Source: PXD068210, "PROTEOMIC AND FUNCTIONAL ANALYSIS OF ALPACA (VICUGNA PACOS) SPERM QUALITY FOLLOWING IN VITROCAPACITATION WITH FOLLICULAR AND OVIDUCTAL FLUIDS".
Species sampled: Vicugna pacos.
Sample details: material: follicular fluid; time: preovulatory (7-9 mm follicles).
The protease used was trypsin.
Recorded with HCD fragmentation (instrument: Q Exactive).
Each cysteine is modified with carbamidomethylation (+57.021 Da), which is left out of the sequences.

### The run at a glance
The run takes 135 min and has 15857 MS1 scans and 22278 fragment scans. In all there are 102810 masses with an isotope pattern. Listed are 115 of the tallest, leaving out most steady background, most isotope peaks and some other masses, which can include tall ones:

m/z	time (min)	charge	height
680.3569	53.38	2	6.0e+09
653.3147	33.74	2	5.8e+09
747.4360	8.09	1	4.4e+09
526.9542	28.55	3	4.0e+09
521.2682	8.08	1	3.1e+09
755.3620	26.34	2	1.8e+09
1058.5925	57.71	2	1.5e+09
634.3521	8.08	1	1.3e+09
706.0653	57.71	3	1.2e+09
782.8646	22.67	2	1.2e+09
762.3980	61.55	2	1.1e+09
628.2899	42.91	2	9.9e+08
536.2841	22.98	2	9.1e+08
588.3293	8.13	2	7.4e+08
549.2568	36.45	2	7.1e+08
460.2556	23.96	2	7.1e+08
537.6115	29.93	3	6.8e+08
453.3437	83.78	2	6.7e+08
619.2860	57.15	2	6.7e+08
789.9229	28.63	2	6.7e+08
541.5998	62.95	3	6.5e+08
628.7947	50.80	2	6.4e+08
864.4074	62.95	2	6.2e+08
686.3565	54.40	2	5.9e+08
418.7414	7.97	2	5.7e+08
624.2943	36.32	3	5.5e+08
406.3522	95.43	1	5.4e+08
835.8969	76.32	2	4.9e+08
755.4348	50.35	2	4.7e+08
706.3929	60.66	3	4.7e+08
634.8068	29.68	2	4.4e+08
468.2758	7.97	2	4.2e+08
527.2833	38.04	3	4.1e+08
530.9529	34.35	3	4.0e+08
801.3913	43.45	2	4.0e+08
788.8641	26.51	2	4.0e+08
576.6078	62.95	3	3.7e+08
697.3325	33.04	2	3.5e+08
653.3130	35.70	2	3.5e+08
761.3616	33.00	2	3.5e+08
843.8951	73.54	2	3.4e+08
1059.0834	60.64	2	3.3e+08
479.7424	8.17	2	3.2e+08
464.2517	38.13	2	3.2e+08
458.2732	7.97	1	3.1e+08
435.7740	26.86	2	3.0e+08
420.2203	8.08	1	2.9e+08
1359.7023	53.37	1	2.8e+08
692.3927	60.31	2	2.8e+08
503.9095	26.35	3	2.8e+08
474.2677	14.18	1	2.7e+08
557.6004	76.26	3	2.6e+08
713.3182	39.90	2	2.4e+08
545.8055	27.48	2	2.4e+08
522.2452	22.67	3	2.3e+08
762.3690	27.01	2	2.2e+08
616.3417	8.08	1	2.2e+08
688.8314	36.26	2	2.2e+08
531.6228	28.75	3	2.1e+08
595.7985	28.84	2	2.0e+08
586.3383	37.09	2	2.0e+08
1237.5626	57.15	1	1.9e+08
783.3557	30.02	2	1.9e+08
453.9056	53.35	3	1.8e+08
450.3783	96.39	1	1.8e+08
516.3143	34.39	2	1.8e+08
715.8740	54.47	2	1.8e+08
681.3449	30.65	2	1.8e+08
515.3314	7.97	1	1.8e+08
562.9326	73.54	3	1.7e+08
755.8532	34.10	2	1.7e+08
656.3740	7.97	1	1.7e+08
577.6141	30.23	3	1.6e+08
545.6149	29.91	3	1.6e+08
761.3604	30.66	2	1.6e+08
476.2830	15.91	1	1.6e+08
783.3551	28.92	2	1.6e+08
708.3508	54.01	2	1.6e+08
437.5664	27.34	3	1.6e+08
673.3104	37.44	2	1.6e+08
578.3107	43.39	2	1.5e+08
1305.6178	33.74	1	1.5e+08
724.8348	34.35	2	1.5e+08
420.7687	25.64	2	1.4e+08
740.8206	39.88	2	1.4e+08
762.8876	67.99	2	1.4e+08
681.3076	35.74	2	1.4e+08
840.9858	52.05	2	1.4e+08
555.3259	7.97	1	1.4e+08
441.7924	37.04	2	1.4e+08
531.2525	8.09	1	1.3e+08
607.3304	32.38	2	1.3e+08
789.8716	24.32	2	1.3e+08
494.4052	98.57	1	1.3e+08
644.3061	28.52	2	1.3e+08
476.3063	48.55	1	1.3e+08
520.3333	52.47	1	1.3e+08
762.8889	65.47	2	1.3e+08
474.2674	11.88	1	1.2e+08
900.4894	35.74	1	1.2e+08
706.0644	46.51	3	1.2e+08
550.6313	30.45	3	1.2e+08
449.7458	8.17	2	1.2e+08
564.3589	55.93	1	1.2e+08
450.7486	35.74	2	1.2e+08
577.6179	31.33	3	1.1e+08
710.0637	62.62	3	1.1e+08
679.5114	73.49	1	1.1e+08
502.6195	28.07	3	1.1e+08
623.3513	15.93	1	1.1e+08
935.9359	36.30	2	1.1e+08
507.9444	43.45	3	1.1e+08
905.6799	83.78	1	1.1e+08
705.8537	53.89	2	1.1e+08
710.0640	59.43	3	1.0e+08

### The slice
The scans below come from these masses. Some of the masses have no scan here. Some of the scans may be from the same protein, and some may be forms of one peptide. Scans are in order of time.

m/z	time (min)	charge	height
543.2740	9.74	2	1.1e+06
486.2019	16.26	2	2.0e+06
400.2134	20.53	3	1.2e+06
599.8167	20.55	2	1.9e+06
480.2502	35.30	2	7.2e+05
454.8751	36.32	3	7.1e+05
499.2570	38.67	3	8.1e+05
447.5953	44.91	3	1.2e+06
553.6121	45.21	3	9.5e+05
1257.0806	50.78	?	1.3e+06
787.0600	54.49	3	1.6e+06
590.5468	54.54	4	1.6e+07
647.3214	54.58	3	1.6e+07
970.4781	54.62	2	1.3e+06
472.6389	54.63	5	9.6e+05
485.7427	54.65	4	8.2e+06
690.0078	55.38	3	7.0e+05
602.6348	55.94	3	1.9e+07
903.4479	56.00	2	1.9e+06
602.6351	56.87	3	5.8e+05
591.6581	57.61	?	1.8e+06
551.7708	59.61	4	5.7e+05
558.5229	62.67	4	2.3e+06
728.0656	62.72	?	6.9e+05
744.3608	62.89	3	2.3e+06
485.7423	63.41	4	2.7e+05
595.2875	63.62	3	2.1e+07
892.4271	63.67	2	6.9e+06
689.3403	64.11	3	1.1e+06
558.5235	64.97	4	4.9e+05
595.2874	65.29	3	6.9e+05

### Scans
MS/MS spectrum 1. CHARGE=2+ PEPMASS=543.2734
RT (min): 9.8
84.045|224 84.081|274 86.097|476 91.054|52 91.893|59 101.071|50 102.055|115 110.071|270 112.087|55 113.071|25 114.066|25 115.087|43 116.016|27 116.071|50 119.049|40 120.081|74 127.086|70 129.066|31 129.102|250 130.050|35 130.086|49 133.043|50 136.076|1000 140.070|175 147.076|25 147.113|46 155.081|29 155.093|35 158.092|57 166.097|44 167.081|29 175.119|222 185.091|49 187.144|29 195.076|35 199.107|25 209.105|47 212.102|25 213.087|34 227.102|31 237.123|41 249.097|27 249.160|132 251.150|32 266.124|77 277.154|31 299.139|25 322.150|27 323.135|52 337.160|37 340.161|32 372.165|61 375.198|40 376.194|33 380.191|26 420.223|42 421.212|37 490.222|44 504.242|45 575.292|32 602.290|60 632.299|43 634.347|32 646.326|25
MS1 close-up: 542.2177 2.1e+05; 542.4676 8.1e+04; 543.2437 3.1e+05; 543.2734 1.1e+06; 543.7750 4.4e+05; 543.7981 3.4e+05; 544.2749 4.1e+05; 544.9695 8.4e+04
Candidate: LYYAHQYK (50%)
Source protein: Albumin (ALB, A0A6I9IHM8), if the peptide is right
Interpreted peaks:
immonium Q-NH3 84.045
immonium K-NH3 84.081
immonium L/I 86.097
immonium Q 101.071
immonium H 110.071
y1-H2O 129.102
y1-NH3 130.086
immonium Y 136.076
y1 147.113
a2 249.160
b2 277.154
int. AHQ 337.160
int. YAH 372.165
y3-H2O 420.223
y3-NH3 421.212
y4 575.292
y5 646.326

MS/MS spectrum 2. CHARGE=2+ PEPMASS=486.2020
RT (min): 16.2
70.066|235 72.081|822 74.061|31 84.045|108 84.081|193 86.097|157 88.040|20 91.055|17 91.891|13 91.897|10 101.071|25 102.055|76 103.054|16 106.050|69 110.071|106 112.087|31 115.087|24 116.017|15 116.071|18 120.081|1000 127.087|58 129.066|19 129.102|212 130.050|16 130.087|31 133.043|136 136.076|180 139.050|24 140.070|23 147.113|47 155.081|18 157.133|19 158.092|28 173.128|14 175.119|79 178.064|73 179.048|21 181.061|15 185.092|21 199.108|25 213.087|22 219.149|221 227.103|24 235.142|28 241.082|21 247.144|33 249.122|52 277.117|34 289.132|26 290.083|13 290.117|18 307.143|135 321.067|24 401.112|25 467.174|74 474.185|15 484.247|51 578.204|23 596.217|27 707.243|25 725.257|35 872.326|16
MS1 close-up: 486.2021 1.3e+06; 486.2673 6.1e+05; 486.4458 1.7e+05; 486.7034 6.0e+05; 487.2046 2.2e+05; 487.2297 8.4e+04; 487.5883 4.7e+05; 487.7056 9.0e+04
Candidate: VFEECCK (95%)
Source protein: Albumin (ALB, A0A6I9IHM8)
Interpreted peaks:
immonium V 72.081
immonium E-H2O 84.045
immonium K-NH3 84.081
immonium E 102.055
immonium F 120.081
y1-H2O 129.102
y1-NH3 130.087
immonium C(cam) 133.043
y1 147.113
a2 219.149
b2 247.144
int. FE-CO 249.122
int. FE 277.117
y2-H2O 289.132
int. EC 290.083
y2-NH3 290.117
y2 307.143
int. CC 321.067
y3 467.174
y4-H2O 578.204
y4 596.217
y5-H2O 707.243
y5 725.257
y6 872.326

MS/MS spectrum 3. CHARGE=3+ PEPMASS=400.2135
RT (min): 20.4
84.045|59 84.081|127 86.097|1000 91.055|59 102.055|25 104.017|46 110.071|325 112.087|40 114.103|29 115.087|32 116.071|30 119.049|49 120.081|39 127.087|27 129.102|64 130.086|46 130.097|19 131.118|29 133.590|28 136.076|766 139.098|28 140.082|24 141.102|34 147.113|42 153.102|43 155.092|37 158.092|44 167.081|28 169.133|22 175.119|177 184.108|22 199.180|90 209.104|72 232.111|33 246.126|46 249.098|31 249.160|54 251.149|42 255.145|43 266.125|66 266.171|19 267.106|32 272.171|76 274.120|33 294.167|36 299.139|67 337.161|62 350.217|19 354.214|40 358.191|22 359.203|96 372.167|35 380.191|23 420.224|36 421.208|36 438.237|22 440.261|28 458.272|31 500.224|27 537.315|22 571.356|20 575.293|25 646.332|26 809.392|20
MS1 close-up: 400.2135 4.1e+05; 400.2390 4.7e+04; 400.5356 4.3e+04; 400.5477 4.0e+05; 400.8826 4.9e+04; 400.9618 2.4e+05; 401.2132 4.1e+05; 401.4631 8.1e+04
Candidate: LLYYAHQYK (85%)
Source protein: Albumin (ALB, A0A6I9IHM8)
Interpreted peaks:
immonium Q-NH3 84.045
immonium K-NH3 84.081
immonium L/I 86.097
immonium H 110.071
y1-H2O 129.102
y1-NH3 130.086
immonium Y 136.076
y1 147.113
a2 199.180
int. AH 209.104
int. HQ 266.125
int. AHQ 337.161
int. YAH 372.167
y3-H2O 420.224
y3-NH3 421.208
y3 438.237
int. YAHQ 500.224
y4 575.293
y5 646.332
y6 809.392

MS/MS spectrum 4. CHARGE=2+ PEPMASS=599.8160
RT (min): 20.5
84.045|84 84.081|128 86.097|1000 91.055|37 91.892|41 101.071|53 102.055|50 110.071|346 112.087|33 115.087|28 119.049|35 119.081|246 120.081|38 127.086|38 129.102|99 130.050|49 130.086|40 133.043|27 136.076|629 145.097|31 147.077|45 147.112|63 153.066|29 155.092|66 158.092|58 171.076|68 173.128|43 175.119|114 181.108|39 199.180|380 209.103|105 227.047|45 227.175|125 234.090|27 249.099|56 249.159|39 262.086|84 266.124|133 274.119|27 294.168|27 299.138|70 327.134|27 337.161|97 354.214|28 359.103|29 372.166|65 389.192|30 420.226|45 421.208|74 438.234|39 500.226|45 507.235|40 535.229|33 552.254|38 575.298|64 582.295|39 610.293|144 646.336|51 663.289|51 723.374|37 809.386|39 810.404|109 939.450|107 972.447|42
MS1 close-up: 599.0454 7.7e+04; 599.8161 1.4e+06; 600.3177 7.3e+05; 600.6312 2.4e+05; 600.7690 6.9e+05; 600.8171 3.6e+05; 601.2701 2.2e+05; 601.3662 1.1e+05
The same neutral mass as scan 3, at another charge and at about the same time. Shared peaks include that scan's y1, y3, y4, y5 and y6.
Candidate: LLYYAHQYK (90%)
Source protein: Albumin (ALB, A0A6I9IHM8)
Interpreted peaks:
immonium Q-NH3 84.045
immonium K-NH3 84.081
immonium L/I 86.097
immonium Q 101.071
immonium H 110.071
y1-H2O 129.102
y1-NH3 130.086
immonium Y 136.076
y1 147.112
int. AH-CO 181.108
a2 199.180
int. AH 209.103
b2 227.175
int. HQ 266.124
int. YY-CO 299.138
int. YY 327.134
int. AHQ 337.161
int. YAH 372.166
y3-H2O 420.226
y3-NH3 421.208
y3 438.234
int. YAHQ 500.226
int. YYAH 535.229
y4 575.298
y5 646.336
y6 809.386
y7 972.447

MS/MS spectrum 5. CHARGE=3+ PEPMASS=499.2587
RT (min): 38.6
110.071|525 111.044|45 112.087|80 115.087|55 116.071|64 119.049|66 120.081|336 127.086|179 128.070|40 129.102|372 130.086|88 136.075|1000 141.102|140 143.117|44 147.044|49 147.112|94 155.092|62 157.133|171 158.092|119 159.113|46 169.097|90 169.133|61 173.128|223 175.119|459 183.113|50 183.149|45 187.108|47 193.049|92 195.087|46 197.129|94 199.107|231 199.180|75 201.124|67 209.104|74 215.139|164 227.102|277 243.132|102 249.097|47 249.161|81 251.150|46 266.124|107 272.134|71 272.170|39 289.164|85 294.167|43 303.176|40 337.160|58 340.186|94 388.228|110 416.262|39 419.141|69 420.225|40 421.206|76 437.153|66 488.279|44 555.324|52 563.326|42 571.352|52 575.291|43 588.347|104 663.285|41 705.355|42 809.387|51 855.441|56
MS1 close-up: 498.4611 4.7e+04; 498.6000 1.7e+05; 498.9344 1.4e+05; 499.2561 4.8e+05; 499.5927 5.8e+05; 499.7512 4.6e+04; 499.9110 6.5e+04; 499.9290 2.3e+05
Candidate: APELLYYAHQYK (45%)
Source protein: Albumin (ALB, A0A6I9IHM8), if the peptide is right
Interpreted peaks:
immonium H 110.071
y1-H2O 129.102
y1-NH3 130.086
immonium Y 136.075
a2 141.102
y1 147.112
b2 169.097
int. AHQ 337.160
int. PEL 340.186
y3-H2O 420.225
y3-NH3 421.206
y4 575.291
y6 809.387

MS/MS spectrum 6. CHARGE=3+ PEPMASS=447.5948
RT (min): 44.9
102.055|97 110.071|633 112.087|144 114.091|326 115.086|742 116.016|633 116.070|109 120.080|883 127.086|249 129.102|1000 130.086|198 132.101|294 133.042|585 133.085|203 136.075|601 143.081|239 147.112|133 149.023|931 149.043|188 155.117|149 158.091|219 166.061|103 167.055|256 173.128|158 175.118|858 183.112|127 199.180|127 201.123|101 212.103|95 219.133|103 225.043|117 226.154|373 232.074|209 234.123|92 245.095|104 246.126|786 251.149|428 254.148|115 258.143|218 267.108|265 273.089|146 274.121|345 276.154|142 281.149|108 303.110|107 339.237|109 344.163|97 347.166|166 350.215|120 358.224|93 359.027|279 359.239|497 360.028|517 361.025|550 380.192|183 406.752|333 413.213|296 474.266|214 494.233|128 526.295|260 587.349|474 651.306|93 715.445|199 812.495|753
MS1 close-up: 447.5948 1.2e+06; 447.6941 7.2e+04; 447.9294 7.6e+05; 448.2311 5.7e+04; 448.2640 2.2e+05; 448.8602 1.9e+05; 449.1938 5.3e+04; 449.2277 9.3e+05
Candidate: AACLLPKIDALR (99%)
Source protein: Albumin (ALB, A0A6I9IHM8)
Interpreted peaks:
immonium R-NH3 112.087
a2 115.086
immonium C(cam) 133.042
b2 143.081
y1-NH3 158.091
y1 175.118
b3 303.110
int. LPK 339.237
y6(2+) 358.224
y3 359.239
y7(2+) 406.752
y4 474.266
y5 587.349
y6 715.445
y7 812.495

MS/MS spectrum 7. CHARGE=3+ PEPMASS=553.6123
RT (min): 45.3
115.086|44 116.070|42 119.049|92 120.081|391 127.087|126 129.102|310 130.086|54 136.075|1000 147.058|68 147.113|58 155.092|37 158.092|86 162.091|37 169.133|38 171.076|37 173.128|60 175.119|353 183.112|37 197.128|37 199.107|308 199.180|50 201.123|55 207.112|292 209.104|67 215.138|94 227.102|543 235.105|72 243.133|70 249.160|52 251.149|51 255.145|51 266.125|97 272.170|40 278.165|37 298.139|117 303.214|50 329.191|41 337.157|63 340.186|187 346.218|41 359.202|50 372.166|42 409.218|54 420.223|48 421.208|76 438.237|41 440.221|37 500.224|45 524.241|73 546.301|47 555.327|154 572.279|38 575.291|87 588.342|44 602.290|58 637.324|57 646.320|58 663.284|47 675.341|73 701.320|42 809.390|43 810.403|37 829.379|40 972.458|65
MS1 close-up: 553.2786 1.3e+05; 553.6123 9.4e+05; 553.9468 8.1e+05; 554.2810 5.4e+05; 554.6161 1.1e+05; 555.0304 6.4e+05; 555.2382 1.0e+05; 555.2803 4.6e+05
Relative to scan 3, this peptide measures about 460.20 Da heavier. Recurring here: scan 3's y1, y3, y4, y5 and y6.
Candidate: YAPELLYYAHQYK (98%)
Source protein: Albumin (ALB, A0A6I9IHM8)
Interpreted peaks:
y1-H2O 129.102
y1-NH3 130.086
immonium Y 136.075
y1 147.113
a2 207.112
b2 235.105
int. APE 298.139
int. PEL 340.186
int. YAH 372.166
y3-H2O 420.223
y3-NH3 421.208
y3 438.237
int. YAHQ 500.224
y4 575.291
b10-H2O(2+) 602.290
y5 646.320
b11(2+) 675.341
y6 809.390
y7 972.458

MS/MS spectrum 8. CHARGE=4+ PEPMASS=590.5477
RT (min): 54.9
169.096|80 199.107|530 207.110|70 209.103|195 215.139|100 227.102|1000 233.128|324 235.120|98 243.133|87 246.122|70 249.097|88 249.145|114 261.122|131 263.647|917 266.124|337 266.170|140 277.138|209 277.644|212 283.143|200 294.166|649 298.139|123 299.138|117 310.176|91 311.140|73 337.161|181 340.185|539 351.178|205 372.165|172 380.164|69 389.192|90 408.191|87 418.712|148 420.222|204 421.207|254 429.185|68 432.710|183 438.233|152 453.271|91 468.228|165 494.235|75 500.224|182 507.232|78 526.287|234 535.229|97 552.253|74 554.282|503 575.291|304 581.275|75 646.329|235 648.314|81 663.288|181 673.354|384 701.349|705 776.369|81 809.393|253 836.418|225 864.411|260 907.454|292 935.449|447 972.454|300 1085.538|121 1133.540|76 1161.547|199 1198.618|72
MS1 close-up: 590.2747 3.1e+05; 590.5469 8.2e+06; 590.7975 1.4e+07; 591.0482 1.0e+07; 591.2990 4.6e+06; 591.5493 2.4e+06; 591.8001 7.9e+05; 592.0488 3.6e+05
Compared with scan 7, this peptide measures about 700.35 Da heavier. Recurring here: scan 7's y3, y4, y5, y6 and y7. Shifted by that mass: scan 7's b2 to 935.449 (b7 here).
Candidate: RHPYFYAPELLYYAHQYK (99%)
Source protein: Albumin (ALB, A0A6I9IHM8)
Interpreted peaks:
int. AP 169.096
int. PE-CO 199.107
int. AH 209.103
int. EL-CO 215.139
int. PE 227.102
int. PY-CO 233.128
int. HP 235.120
int. EL 243.133
int. PY 261.122
int. HQ 266.124
a2 266.170
b2-NH3 277.138
b4(2+) 277.644
int. YF-CO 283.143
b2 294.166
int. APE 298.139
y2 310.176
int. YF 311.140
int. AHQ 337.161
int. PEL 340.185
b5(2+) 351.178
int. YAH 372.165
int. PYF 408.191
y3-H2O 420.222
y3-NH3 421.207
int. HQY 429.185
b6(2+) 432.710
y3 438.233
int. PELL 453.271
b7(2+) 468.228
int. YAHQ 500.224
a4 526.287
int. YYAH 535.229
b4 554.282
y4 575.291
b9(2+) 581.275
y5 646.329
a5 673.354
b5 701.349
y6 809.393
a6 836.418
b6 864.411
a7 907.454
b7 935.449
y7 972.454
y8 1085.538
b9 1161.547
y9 1198.618

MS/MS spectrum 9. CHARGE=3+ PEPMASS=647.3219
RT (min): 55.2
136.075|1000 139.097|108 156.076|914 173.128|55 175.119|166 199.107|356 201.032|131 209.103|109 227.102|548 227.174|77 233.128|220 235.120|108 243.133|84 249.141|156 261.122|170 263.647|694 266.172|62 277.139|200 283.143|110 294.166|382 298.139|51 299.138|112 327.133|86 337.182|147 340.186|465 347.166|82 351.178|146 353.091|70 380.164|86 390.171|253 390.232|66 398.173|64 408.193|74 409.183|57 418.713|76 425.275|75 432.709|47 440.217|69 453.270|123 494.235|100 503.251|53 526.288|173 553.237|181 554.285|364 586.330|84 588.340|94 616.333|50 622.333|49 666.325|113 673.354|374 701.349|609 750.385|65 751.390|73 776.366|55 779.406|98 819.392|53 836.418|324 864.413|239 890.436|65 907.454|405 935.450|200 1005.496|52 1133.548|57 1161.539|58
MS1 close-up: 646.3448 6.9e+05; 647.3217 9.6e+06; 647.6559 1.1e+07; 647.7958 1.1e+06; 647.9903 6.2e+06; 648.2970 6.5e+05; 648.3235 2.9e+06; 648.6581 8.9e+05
Relative to scan 8, this peptide measures about 419.22 Da lighter. The peaks in common include scan 8's b2, b4, b5, b5(2+), b6, b6(2+), b7 and b9. Shifted by that mass: that scan's y4 to 156.076 (y1 here), y6 to 390.171 (y3 here), y7 to 553.237 (y4 here), y8 to 666.325 (y5 here), y9 to 779.406 (y6 here).
Candidate: RHPYFYAPELLYYAH (99%)
Source protein: Albumin (ALB, A0A6I9IHM8)
Interpreted peaks:
immonium Y 136.075
y1 156.076
int. PE-CO 199.107
y2-H2O 209.103
int. PE 227.102
int. LL 227.174
int. PY-CO 233.128
int. HP 235.120
int. EL 243.133
int. PY 261.122
a2 266.172
b2-NH3 277.139
b2 294.166
int. APE 298.139
int. YY-CO 299.138
int. YY 327.133
int. PEL 340.186
b5(2+) 351.178
y3 390.171
int. PYF 408.193
b6(2+) 432.709
int. LYY 440.217
int. PELL 453.270
y8(2+) 503.251
a4 526.288
y4 553.237
b4 554.285
int. PELLY 616.333
y5 666.325
a5 673.354
b5 701.349
y6 779.406
a6 836.418
b6 864.413
y7-H2O 890.436
a7 907.454
b7 935.450
y8 1005.496
a9 1133.548
b9 1161.539

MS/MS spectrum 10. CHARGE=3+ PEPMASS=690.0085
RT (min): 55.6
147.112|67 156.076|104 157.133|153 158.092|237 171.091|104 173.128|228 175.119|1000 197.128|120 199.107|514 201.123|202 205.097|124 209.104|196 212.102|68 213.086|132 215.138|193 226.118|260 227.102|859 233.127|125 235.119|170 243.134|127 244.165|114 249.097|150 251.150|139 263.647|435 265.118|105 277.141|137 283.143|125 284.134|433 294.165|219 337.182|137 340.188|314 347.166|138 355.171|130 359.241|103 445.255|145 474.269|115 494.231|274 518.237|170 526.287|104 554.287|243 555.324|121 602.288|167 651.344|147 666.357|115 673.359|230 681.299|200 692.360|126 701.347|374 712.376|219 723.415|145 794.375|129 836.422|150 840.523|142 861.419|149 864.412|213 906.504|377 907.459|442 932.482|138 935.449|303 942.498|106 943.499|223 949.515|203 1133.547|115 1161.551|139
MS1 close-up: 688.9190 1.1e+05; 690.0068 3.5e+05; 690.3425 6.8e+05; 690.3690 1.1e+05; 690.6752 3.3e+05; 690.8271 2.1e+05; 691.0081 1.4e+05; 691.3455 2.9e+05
Relative to scan 9, the neutral mass is about 128.06 Da heavier. The peaks in common include scan 9's b2, b4, b5, b6, b7 and b9. Moved by the same mass: scan 9's y1 to 284.134 (y2 here), y3 to 518.237 (y4 here), y4 to 681.299 (y5 here), y5 to 794.375 (y6 here), y6 to 907.459 (y7 here).
Candidate: RHPYFYAPELLYYAHQ (99%)
Source protein: Albumin (ALB, A0A6I9IHM8)
Interpreted peaks:
b2-NH3 277.141
y2 284.134
b2 294.165
int. PEL 340.188
y3 355.171
y4 518.237
a4 526.287
b4 554.287
a5 673.359
y5 681.299
b5 701.347
y6 794.375
a6 836.422
b6 864.412
y7 907.459
b7 935.449
y9 1133.547
b9 1161.551

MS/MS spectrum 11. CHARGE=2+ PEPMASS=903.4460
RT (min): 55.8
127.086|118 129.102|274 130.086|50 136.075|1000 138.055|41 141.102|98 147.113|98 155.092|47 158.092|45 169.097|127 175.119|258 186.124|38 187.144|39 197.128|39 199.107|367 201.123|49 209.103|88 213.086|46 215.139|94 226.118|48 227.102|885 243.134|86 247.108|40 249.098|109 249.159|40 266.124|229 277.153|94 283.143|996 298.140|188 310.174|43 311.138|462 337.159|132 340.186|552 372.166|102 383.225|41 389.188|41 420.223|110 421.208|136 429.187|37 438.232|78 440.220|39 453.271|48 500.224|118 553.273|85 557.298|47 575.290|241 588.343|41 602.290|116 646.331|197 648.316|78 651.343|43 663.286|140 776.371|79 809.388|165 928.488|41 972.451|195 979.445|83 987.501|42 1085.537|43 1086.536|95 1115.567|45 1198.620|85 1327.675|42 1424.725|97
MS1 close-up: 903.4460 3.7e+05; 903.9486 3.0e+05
Relative to scan 7, this peptide measures about 147.06 Da heavier. The peaks in common include scan 7's y1, y3, y4, y5, y6 and y7.
Candidate: FYAPELLYYAHQYK (99%)
Source protein: Albumin (ALB, A0A6I9IHM8)
Interpreted peaks:
y1-H2O 129.102
y1-NH3 130.086
immonium Y 136.075
int. AP-CO 141.102
y1 147.113
int. AP 169.097
int. PE-CO 199.107
int. AH 209.103
int. EL-CO 215.139
int. PE 227.102
int. EL 243.134
int. LY-CO 249.159
int. HQ 266.124
int. LY 277.153
a2 283.143
int. APE 298.140
y2 310.174
b2 311.138
int. AHQ 337.159
int. PEL 340.186
int. YAH 372.166
y3-H2O 420.223
y3-NH3 421.208
int. HQY 429.187
y3 438.232
int. PELL 453.271
int. YAHQ 500.224
y4 575.290
y5 646.331
y6 809.388
y7 972.451
y8 1085.537
y9 1198.620
y10 1327.675
y11 1424.725

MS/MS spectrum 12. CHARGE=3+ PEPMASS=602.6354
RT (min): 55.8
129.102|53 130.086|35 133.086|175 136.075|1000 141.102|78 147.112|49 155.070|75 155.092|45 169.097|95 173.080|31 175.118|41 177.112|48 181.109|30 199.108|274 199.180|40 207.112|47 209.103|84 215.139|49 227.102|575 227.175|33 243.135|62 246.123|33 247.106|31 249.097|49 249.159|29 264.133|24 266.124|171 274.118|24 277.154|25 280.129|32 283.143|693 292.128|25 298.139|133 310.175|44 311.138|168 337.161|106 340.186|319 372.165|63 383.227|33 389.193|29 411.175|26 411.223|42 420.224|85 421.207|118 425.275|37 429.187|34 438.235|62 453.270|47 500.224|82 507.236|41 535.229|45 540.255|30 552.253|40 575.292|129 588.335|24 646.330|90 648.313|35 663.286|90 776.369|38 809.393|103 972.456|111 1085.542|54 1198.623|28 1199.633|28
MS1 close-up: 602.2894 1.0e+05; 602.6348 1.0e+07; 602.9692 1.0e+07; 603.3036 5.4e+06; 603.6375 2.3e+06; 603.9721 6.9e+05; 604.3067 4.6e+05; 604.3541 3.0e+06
The same neutral mass as scan 11, at another charge and at about the same time. Shared peaks include scan 11's y2, y3, y4, y5, y6, y7, y8 and y9.
Candidate: FYAPELLYYAHQYK (99%)
Source protein: Albumin (ALB, A0A6I9IHM8)
Interpreted peaks:
y1-H2O 129.102
y1-NH3 130.086
immonium Y 136.075
int. AP-CO 141.102
y1 147.112
int. AP 169.097
int. AH-CO 181.109
int. PE-CO 199.108
int. LL-CO 199.180
int. AH 209.103
int. EL-CO 215.139
int. PE 227.102
int. LL 227.175
int. EL 243.135
int. LY-CO 249.159
int. QY-CO 264.133
int. HQ 266.124
int. LY 277.154
int. APE-H2O 280.129
a2 283.143
int. QY 292.128
int. APE 298.139
y2 310.175
b2 311.138
int. AHQ 337.161
int. PEL 340.186
int. YAH 372.165
int. APEL 411.223
y3-H2O 420.224
y3-NH3 421.207
int. HQY 429.187
y3 438.235
int. PELL 453.270
int. YAHQ 500.224
int. YYAH 535.229
y4 575.292
y5 646.330
y6 809.393
y7 972.456
y8 1085.542
y9 1198.623
y9 13C 1199.633

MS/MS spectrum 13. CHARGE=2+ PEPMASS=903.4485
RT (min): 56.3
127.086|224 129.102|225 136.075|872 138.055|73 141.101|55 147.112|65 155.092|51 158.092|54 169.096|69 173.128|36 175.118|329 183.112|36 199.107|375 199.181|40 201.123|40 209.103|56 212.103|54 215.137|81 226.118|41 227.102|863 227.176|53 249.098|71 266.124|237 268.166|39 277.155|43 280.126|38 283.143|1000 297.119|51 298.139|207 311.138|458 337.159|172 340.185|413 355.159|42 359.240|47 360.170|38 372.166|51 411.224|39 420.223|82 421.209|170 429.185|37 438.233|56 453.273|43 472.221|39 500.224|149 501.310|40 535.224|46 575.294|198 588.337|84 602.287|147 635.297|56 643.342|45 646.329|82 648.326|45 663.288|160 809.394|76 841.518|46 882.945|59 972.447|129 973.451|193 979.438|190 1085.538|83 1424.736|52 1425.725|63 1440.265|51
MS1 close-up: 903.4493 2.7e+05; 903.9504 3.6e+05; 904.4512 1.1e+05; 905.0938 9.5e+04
The same neutral mass as scan 12, in a different charge state and at about the same time. Recurring here: that scan's b2, y1, y3, y4, y5, y6, y7 and y8.
Candidate: FYAPELLYYAHQYK (99%)
Source protein: Albumin (ALB, A0A6I9IHM8)
Interpreted peaks:
y1-H2O 129.102
immonium Y 136.075
y1 147.112
int. APE-H2O 280.126
a2 283.143
int. APE 298.139
b2 311.138
int. AHQ 337.159
int. PEL 340.185
int. YAH 372.166
int. APEL 411.224
y3-H2O 420.223
y3-NH3 421.209
int. HQY 429.185
y3 438.233
int. PELL 453.273
int. YAHQ 500.224
y4 575.294
y5 646.329
y6 809.394
y7 972.447
y8 1085.538

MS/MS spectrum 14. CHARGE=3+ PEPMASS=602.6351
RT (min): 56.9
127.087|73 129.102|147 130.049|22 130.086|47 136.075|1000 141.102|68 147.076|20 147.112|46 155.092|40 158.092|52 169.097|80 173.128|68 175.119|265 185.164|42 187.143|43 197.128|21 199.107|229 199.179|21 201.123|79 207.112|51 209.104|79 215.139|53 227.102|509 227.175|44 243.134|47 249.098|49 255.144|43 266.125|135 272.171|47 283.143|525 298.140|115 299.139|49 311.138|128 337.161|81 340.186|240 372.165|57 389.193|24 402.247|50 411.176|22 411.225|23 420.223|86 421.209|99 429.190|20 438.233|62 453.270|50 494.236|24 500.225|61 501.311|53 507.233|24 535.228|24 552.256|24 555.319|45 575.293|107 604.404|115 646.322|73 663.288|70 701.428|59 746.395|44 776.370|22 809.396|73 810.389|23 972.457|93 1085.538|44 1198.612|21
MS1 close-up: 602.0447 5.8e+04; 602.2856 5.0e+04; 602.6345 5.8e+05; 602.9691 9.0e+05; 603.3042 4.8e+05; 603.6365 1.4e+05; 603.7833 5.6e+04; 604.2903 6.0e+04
The same precursor as scan 12. Shared peaks include scan 12's b2, y1, y3, y4, y6, y7, y8 and y9.
Candidate: FYAPELLYYAHQYK (99%)
Source protein: Albumin (ALB, A0A6I9IHM8)
Interpreted peaks:
y1-H2O 129.102
y1-NH3 130.086
immonium Y 136.075
y2-NH3(2+) 147.076
y1 147.112
a2 283.143
int. APE 298.140
b2 311.138
int. AHQ 337.161
int. PEL 340.186
int. YAH 372.165
int. APEL 411.225
y3-H2O 420.223
y3-NH3 421.209
int. HQY 429.190
y3 438.233
int. PELL 453.270
int. YAHQ 500.225
int. YYAH 535.228
y4 575.293
y6 809.396
y7 972.457
y8 1085.538
y9 1198.612

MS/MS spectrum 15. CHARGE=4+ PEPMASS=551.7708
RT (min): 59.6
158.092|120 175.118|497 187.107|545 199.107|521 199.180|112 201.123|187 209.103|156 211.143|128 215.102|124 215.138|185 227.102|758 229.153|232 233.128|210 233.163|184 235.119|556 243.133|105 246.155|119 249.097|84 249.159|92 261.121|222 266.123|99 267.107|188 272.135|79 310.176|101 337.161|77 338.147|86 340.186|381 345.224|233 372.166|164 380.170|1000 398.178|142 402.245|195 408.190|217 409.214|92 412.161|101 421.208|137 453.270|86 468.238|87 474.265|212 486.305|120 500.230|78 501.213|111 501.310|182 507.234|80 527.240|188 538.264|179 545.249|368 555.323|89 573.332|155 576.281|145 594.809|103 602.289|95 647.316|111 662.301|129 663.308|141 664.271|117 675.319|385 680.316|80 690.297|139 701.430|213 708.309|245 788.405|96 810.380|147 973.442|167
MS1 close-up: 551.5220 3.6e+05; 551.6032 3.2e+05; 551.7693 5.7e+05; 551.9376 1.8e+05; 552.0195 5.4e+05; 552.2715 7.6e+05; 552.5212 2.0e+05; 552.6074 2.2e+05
Candidate: HPYFYAPELLYYAHQ[+0.9840]YK (90%)
Source protein: Albumin (ALB, A0A6I9IHM8)
Interpreted peaks:
b2 235.119
y2 310.176
int. AHQ[+0.9840] 338.147
int. PEL 340.186
int. YAH 372.166
b3-H2O 380.170
b3 398.178
int. PYF 408.190
y3-H2O 421.208
int. PELL 453.270
int. YAHQ[+0.9840] 501.213
b4-H2O 527.240
b4 545.249
y4 576.281
y5 647.316
a5 680.316
b5-H2O 690.297
b5 708.309
y6 810.380
y7 973.442

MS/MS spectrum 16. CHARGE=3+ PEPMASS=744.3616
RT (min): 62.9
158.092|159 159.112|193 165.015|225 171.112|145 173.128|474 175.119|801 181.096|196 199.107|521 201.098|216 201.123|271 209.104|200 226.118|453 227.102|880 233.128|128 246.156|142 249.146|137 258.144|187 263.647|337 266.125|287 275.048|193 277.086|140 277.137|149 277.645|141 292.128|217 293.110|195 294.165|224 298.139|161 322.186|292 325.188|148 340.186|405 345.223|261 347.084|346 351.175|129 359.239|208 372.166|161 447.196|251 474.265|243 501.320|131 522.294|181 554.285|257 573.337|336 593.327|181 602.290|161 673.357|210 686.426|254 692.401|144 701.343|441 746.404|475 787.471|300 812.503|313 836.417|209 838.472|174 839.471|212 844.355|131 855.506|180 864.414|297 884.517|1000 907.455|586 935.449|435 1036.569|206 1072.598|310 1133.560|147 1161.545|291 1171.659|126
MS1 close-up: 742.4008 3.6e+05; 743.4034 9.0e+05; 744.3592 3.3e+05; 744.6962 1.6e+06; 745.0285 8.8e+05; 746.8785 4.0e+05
Against scan 8, the neutral mass is about 128.10 Da lighter. Recurring here: scan 8's b2, b4, b4(2+), b5, b5(2+), b6, b7 and b9. Moved by the same mass: that scan's y4 to 447.196 (y3 here), y7 to 844.355 (y6 here).
Candidate: RHPYFYAPELLYYAHQY (99%)
Source protein: Albumin (ALB, A0A6I9IHM8)
Interpreted peaks:
b2-NH3 277.137
b4(2+) 277.645
y2-H2O 292.128
y2-NH3 293.110
b2 294.165
b5(2+) 351.175
y3 447.196
b4 554.285
a5 673.357
b5 701.343
a6 836.417
y6 844.355
b6 864.414
a7 907.455
b7 935.449
b9 1161.545

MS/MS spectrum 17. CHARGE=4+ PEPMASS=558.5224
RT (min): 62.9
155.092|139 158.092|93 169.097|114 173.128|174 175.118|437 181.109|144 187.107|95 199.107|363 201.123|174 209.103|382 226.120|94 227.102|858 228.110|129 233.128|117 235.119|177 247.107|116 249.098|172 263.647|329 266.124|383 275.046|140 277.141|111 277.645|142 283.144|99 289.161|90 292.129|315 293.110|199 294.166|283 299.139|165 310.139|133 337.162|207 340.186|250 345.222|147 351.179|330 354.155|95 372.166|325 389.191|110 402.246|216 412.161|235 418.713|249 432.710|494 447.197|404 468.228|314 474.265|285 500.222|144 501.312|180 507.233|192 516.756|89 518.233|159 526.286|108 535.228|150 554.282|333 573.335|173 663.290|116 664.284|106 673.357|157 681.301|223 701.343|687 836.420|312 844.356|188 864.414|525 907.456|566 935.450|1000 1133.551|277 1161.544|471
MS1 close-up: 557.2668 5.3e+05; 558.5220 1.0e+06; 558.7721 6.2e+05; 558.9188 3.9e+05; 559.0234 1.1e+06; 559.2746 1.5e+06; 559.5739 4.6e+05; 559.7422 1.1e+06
Same neutral mass as scan 16, at another charge and at about the same time. The peaks in common include that scan's b4(2+), b5, b5(2+), b6, b7, b9, y3 and y6.
Candidate: RHPYFYAPELLYYAHQY (99%)
Source protein: Albumin (ALB, A0A6I9IHM8)
Interpreted peaks:
b3-H2O(2+) 187.107
b2-NH3 277.141
b4(2+) 277.645
y2-H2O 292.129
y2-NH3 293.110
b2 294.166
y2 310.139
int. AHQ 337.162
int. PEL 340.186
b5(2+) 351.179
int. YAH 372.166
b6(2+) 432.710
y3 447.197
b7(2+) 468.228
y4-H2O 500.222
b8(2+) 516.756
y4 518.233
a4 526.286
int. YYAH 535.228
b4 554.282
a5 673.357
y5 681.301
b5 701.343
a6 836.420
y6 844.356
b6 864.414
a7 907.456
b7 935.450
a9 1133.551
b9 1161.544

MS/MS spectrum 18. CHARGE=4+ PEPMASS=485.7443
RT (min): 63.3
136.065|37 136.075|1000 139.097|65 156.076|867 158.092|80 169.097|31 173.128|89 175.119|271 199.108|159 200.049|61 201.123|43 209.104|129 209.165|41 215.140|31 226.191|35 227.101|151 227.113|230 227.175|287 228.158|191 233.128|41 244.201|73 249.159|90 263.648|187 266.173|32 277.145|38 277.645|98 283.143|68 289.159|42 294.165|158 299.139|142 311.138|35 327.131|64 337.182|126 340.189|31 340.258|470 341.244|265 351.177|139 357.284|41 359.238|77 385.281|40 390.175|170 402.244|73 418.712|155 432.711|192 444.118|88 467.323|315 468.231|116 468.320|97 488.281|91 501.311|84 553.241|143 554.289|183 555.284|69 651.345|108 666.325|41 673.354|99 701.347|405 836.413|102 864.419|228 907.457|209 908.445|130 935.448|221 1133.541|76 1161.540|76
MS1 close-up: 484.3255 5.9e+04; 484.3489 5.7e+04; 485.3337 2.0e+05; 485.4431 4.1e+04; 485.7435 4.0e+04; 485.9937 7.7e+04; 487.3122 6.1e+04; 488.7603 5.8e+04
The same neutral mass as scan 9, in a different charge state, but 8 min later. Shared peaks include scan 9's b6, b6(2+), b7, b9, y1, y3, y4 and y5.
Candidate: RHPYFYAPELLYYAH (99%)
Source protein: Albumin (ALB, A0A6I9IHM8)
Interpreted peaks:
immonium Y 136.075
y1 156.076
int. AP 169.097
int. PE-CO 199.108
y2-H2O 209.104
int. PE 227.101
y2 227.113
int. LL 227.175
a2 266.173
b2-NH3 277.145
b4(2+) 277.645
int. YF-CO 283.143
b2 294.165
int. YY-CO 299.139
int. YF 311.138
int. YY 327.131
b5(2+) 351.177
y3 390.175
b6(2+) 432.711
b7(2+) 468.231
y4 553.241
b4 554.289
y5 666.325
a5 673.354
b5 701.347
a6 836.413
b6 864.419
a7 907.457
y7 908.445
b7 935.448
b9 1161.540

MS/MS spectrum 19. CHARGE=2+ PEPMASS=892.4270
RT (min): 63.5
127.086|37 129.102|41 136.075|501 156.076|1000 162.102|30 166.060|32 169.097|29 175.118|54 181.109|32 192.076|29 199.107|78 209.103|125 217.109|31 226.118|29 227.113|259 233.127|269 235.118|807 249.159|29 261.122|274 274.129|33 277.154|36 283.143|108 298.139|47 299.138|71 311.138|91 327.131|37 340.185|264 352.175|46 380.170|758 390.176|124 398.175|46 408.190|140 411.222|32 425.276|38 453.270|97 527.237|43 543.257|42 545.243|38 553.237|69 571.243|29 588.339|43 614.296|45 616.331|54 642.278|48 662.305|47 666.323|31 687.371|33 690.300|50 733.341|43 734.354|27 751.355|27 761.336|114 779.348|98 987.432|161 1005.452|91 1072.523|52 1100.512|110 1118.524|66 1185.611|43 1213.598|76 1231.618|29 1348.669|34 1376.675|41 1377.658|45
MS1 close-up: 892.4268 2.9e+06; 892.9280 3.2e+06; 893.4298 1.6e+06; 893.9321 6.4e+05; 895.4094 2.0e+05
Relative to scan 9, the neutral mass is about 156.10 Da lighter. Shared peaks include that scan's y1, y3, y4 and y5. Moved by the same mass: scan 9's b4 to 398.175 (b3 here), b5 to 545.243 (b4 here), b7 to 779.348 (b6 here), b9 to 1005.452 (b8 here).
Candidate: HPYFYAPELLYYAH (99%)
Source protein: Albumin (ALB, A0A6I9IHM8)
Interpreted peaks:
immonium Y 136.075
y1 156.076
int. AP 169.097
y2-H2O 209.103
b2-H2O 217.109
y2 227.113
int. PY-CO 233.127
b2 235.118
int. LY-CO 249.159
int. PY 261.122
int. LY 277.154
int. YF-CO 283.143
int. APE 298.139
int. YY-CO 299.138
int. YF 311.138
int. YY 327.131
int. PEL 340.185
b3-H2O 380.170
y3 390.176
b3 398.175
int. PYF 408.190
int. APEL 411.222
int. PELL 453.270
b4-H2O 527.237
b4 545.243
y4 553.237
int. PELLY 616.331
y5 666.323
b5-H2O 690.300
a6 751.355
b6-H2O 761.336
b6 779.348
b8-H2O 987.432
b8 1005.452
b9-H2O 1100.512
b9 1118.524
b10-H2O 1213.598
b10 1231.618
b11-H2O 1376.675

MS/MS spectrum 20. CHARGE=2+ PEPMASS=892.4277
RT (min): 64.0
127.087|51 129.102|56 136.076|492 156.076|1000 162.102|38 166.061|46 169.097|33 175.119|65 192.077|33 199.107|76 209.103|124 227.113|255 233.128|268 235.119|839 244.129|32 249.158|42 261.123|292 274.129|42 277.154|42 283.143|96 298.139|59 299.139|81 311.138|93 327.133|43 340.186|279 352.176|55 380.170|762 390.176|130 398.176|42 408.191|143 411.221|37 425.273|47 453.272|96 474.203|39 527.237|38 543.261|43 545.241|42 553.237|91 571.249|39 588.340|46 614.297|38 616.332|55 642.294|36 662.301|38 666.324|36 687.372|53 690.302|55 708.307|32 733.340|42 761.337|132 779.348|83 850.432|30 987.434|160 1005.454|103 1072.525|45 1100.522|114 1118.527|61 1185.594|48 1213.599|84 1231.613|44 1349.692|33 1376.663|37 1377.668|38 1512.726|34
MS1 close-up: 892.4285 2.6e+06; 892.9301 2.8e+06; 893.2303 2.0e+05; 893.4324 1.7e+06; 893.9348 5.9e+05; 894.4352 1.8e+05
Same precursor as scan 19. The peaks in common include scan 19's b8, b9, b10, y1, y2, y3, y4 and y5.
Candidate: HPYFYAPELLYYAH (99%)
Source protein: Albumin (ALB, A0A6I9IHM8)
Interpreted peaks:
immonium Y 136.076
y1 156.076
int. AP 169.097
y2-H2O 209.103
y2 227.113
int. PY-CO 233.128
b2 235.119
int. LY-CO 249.158
int. PY 261.123
int. LY 277.154
int. YF-CO 283.143
int. APE 298.139
int. YY-CO 299.139
int. YF 311.138
int. YY 327.133
int. PEL 340.186
b3-H2O 380.170
y3 390.176
int. PYF 408.191
int. APEL 411.221
int. PELL 453.272
int. YFY 474.203
b4-H2O 527.237
int. YFYA 545.241
y4 553.237
int. PELLY 616.332
int. PYFYA 642.294
y5 666.324
b5-H2O 690.302
b5 708.307
b6-H2O 761.337
b6 779.348
b8-H2O 987.434
b8 1005.454
b9-H2O 1100.522
b9 1118.527
b10-H2O 1213.599
b10 1231.613
b11-H2O 1376.663
b11-H2O 13C 1377.668

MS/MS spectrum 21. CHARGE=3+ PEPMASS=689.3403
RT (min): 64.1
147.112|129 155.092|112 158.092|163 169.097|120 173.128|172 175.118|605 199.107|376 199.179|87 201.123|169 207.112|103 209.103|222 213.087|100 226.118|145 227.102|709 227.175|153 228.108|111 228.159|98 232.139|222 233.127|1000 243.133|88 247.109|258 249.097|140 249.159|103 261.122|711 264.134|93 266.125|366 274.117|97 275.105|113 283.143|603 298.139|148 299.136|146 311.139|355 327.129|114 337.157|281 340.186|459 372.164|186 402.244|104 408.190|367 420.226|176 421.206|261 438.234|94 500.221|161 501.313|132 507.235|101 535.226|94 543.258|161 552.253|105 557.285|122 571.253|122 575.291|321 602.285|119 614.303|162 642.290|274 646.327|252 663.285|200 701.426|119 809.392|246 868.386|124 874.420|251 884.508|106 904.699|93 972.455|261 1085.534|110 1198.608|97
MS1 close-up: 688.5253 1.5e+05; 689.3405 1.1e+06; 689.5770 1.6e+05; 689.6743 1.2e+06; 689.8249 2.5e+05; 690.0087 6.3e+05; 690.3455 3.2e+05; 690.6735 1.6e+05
Relative to scan 12, this peptide measures about 260.11 Da heavier. The peaks in common include that scan's y1, y3, y4, y5, y6, y7, y8 and y9. Moved by the same mass: that scan's b2 to 571.253 (b4 here).
Candidate: PYFYAPELLYYAHQYK (99%)
Source protein: Albumin (ALB, A0A6I9IHM8)
Interpreted peaks:
y1 147.112
a2 233.127
b2 261.122
int. APE 298.139
int. PEL 340.186
int. YAH 372.164
b3 408.190
y3-NH3 421.206
y3 438.234
int. YAHQ 500.221
int. YYAH 535.226
a4 543.258
y4-H2O 557.285
b4 571.253
y4 575.291
b5 642.290
y5 646.327
y6 809.392
b7 868.386
y7 972.455
y8 1085.534
y9 1198.608

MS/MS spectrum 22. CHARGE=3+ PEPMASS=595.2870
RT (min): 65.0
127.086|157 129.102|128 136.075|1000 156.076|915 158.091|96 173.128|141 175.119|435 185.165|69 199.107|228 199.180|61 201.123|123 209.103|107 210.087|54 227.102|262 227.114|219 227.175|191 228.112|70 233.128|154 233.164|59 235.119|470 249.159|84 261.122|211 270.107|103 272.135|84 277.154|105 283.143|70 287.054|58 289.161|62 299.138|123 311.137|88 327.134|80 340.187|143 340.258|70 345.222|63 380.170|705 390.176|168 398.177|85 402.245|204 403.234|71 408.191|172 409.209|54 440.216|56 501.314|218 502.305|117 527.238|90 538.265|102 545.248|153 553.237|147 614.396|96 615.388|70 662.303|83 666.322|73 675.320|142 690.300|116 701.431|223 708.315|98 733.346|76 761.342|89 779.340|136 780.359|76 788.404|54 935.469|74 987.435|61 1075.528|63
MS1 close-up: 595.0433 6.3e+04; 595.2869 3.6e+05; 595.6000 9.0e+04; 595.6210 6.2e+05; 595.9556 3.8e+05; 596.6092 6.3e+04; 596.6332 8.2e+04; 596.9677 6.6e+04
Same neutral mass as scan 19, at another charge, but 2 min later. Recurring here: that scan's b3, b4, b6, y1, y2, y3, y4 and y5.
Candidate: HPYFYAPELLYYAH (99%)
Source protein: Albumin (ALB, A0A6I9IHM8)
Interpreted peaks:
immonium Y 136.075
y1 156.076
int. PE-CO 199.107
int. LL-CO 199.180
y2-H2O 209.103
int. PE 227.102
y2 227.114
int. LL 227.175
int. PY-CO 233.128
b2 235.119
int. LY-CO 249.159
int. PY 261.122
int. LY 277.154
int. YF-CO 283.143
int. YY-CO 299.138
int. YF 311.137
int. YY 327.134
int. PEL 340.187
b3-H2O 380.170
y3 390.176
b3 398.177
int. PYF 408.191
int. LYY 440.216
b4-H2O 527.238
b4 545.248
y4 553.237
y5 666.322
b5-H2O 690.300
b5 708.315
b6-H2O 761.342
b6 779.340
b8-H2O 987.435

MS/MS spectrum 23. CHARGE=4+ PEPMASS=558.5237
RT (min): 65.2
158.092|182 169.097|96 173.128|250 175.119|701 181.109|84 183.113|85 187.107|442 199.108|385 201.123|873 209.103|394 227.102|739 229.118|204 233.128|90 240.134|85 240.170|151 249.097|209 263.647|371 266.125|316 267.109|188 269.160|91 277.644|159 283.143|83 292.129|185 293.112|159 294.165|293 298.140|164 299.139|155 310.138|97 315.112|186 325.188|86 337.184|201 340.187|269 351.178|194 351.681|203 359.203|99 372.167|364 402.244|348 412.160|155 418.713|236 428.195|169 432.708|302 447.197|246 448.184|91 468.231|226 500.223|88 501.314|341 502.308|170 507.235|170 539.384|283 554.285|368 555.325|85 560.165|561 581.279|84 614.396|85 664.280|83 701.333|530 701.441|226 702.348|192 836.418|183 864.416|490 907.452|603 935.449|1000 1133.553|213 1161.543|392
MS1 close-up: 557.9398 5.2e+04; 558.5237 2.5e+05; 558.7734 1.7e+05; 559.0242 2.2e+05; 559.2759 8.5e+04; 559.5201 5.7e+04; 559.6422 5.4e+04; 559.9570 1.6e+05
Same neutral mass as scan 16, at another charge, but 2 min later. Recurring here: that scan's b2, b4, b4(2+), b5(2+), b6, b7, b9 and y3.
Candidate: RHPYFYAPELLYYAHQY (99%)
Source protein: Albumin (ALB, A0A6I9IHM8)
Interpreted peaks:
b3-H2O(2+) 187.107
b4(2+) 277.644
y2-H2O 292.129
y2-NH3 293.112
b2 294.165
int. APE 298.140
y2 310.138
int. PEL 340.187
b5(2+) 351.178
int. YAH 372.167
b6(2+) 432.708
y3 447.197
b7(2+) 468.231
y4-H2O 500.223
b4 554.285
b9(2+) 581.279
y5-NH3 664.280
a6 836.418
b6 864.416
a7 907.452
b7 935.449
a9 1133.553
b9 1161.543

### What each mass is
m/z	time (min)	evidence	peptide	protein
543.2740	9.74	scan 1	LYYAHQYK (only a guess)	ALB, if the peptide is right
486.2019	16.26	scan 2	VFEECCK	ALB
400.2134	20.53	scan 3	LLYYAHQYK	ALB
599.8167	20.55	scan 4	LLYYAHQYK	ALB
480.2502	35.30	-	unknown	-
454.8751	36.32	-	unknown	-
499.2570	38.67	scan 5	APELLYYAHQYK (only a guess)	ALB, if the peptide is right
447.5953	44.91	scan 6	AACLLPKIDALR	ALB
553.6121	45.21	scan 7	YAPELLYYAHQYK	ALB
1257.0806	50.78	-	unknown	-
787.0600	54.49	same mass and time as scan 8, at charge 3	RHPYFYAPELLYYAHQYK	ALB
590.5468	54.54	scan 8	RHPYFYAPELLYYAHQYK	ALB
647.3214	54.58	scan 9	RHPYFYAPELLYYAH	ALB
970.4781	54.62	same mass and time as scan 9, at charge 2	RHPYFYAPELLYYAH	ALB
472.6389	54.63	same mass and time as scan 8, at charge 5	RHPYFYAPELLYYAHQYK	ALB
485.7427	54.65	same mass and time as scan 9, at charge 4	RHPYFYAPELLYYAH	ALB
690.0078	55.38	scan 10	RHPYFYAPELLYYAHQ	ALB
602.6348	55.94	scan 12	FYAPELLYYAHQYK	ALB
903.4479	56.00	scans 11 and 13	FYAPELLYYAHQYK	ALB
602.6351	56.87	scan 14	FYAPELLYYAHQYK	ALB
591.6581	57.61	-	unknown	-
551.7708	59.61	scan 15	HPYFYAPELLYYAHQ[+0.9840]YK	ALB
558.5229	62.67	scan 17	RHPYFYAPELLYYAHQY	ALB
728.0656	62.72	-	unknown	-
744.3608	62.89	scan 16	RHPYFYAPELLYYAHQY	ALB
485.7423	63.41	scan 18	RHPYFYAPELLYYAH	ALB
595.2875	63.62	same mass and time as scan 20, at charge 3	HPYFYAPELLYYAH	ALB
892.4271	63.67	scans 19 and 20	HPYFYAPELLYYAH	ALB
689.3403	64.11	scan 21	PYFYAPELLYYAHQYK	ALB
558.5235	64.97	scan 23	RHPYFYAPELLYYAHQY	ALB
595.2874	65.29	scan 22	HPYFYAPELLYYAH	ALB

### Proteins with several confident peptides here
- Scans 2, 3, 4, 6, 7, 8, 9, 10, 11, 12, 13, 14, 15, 16, 17, 18, 19, 20, 21, 22 and 23: 12 peptides of Albumin (ALB, A0A6I9IHM8). These scans cover residues 168-185, 187-193 and 198-209 of its 607 residues. Scans 1 and 5 may belong here too.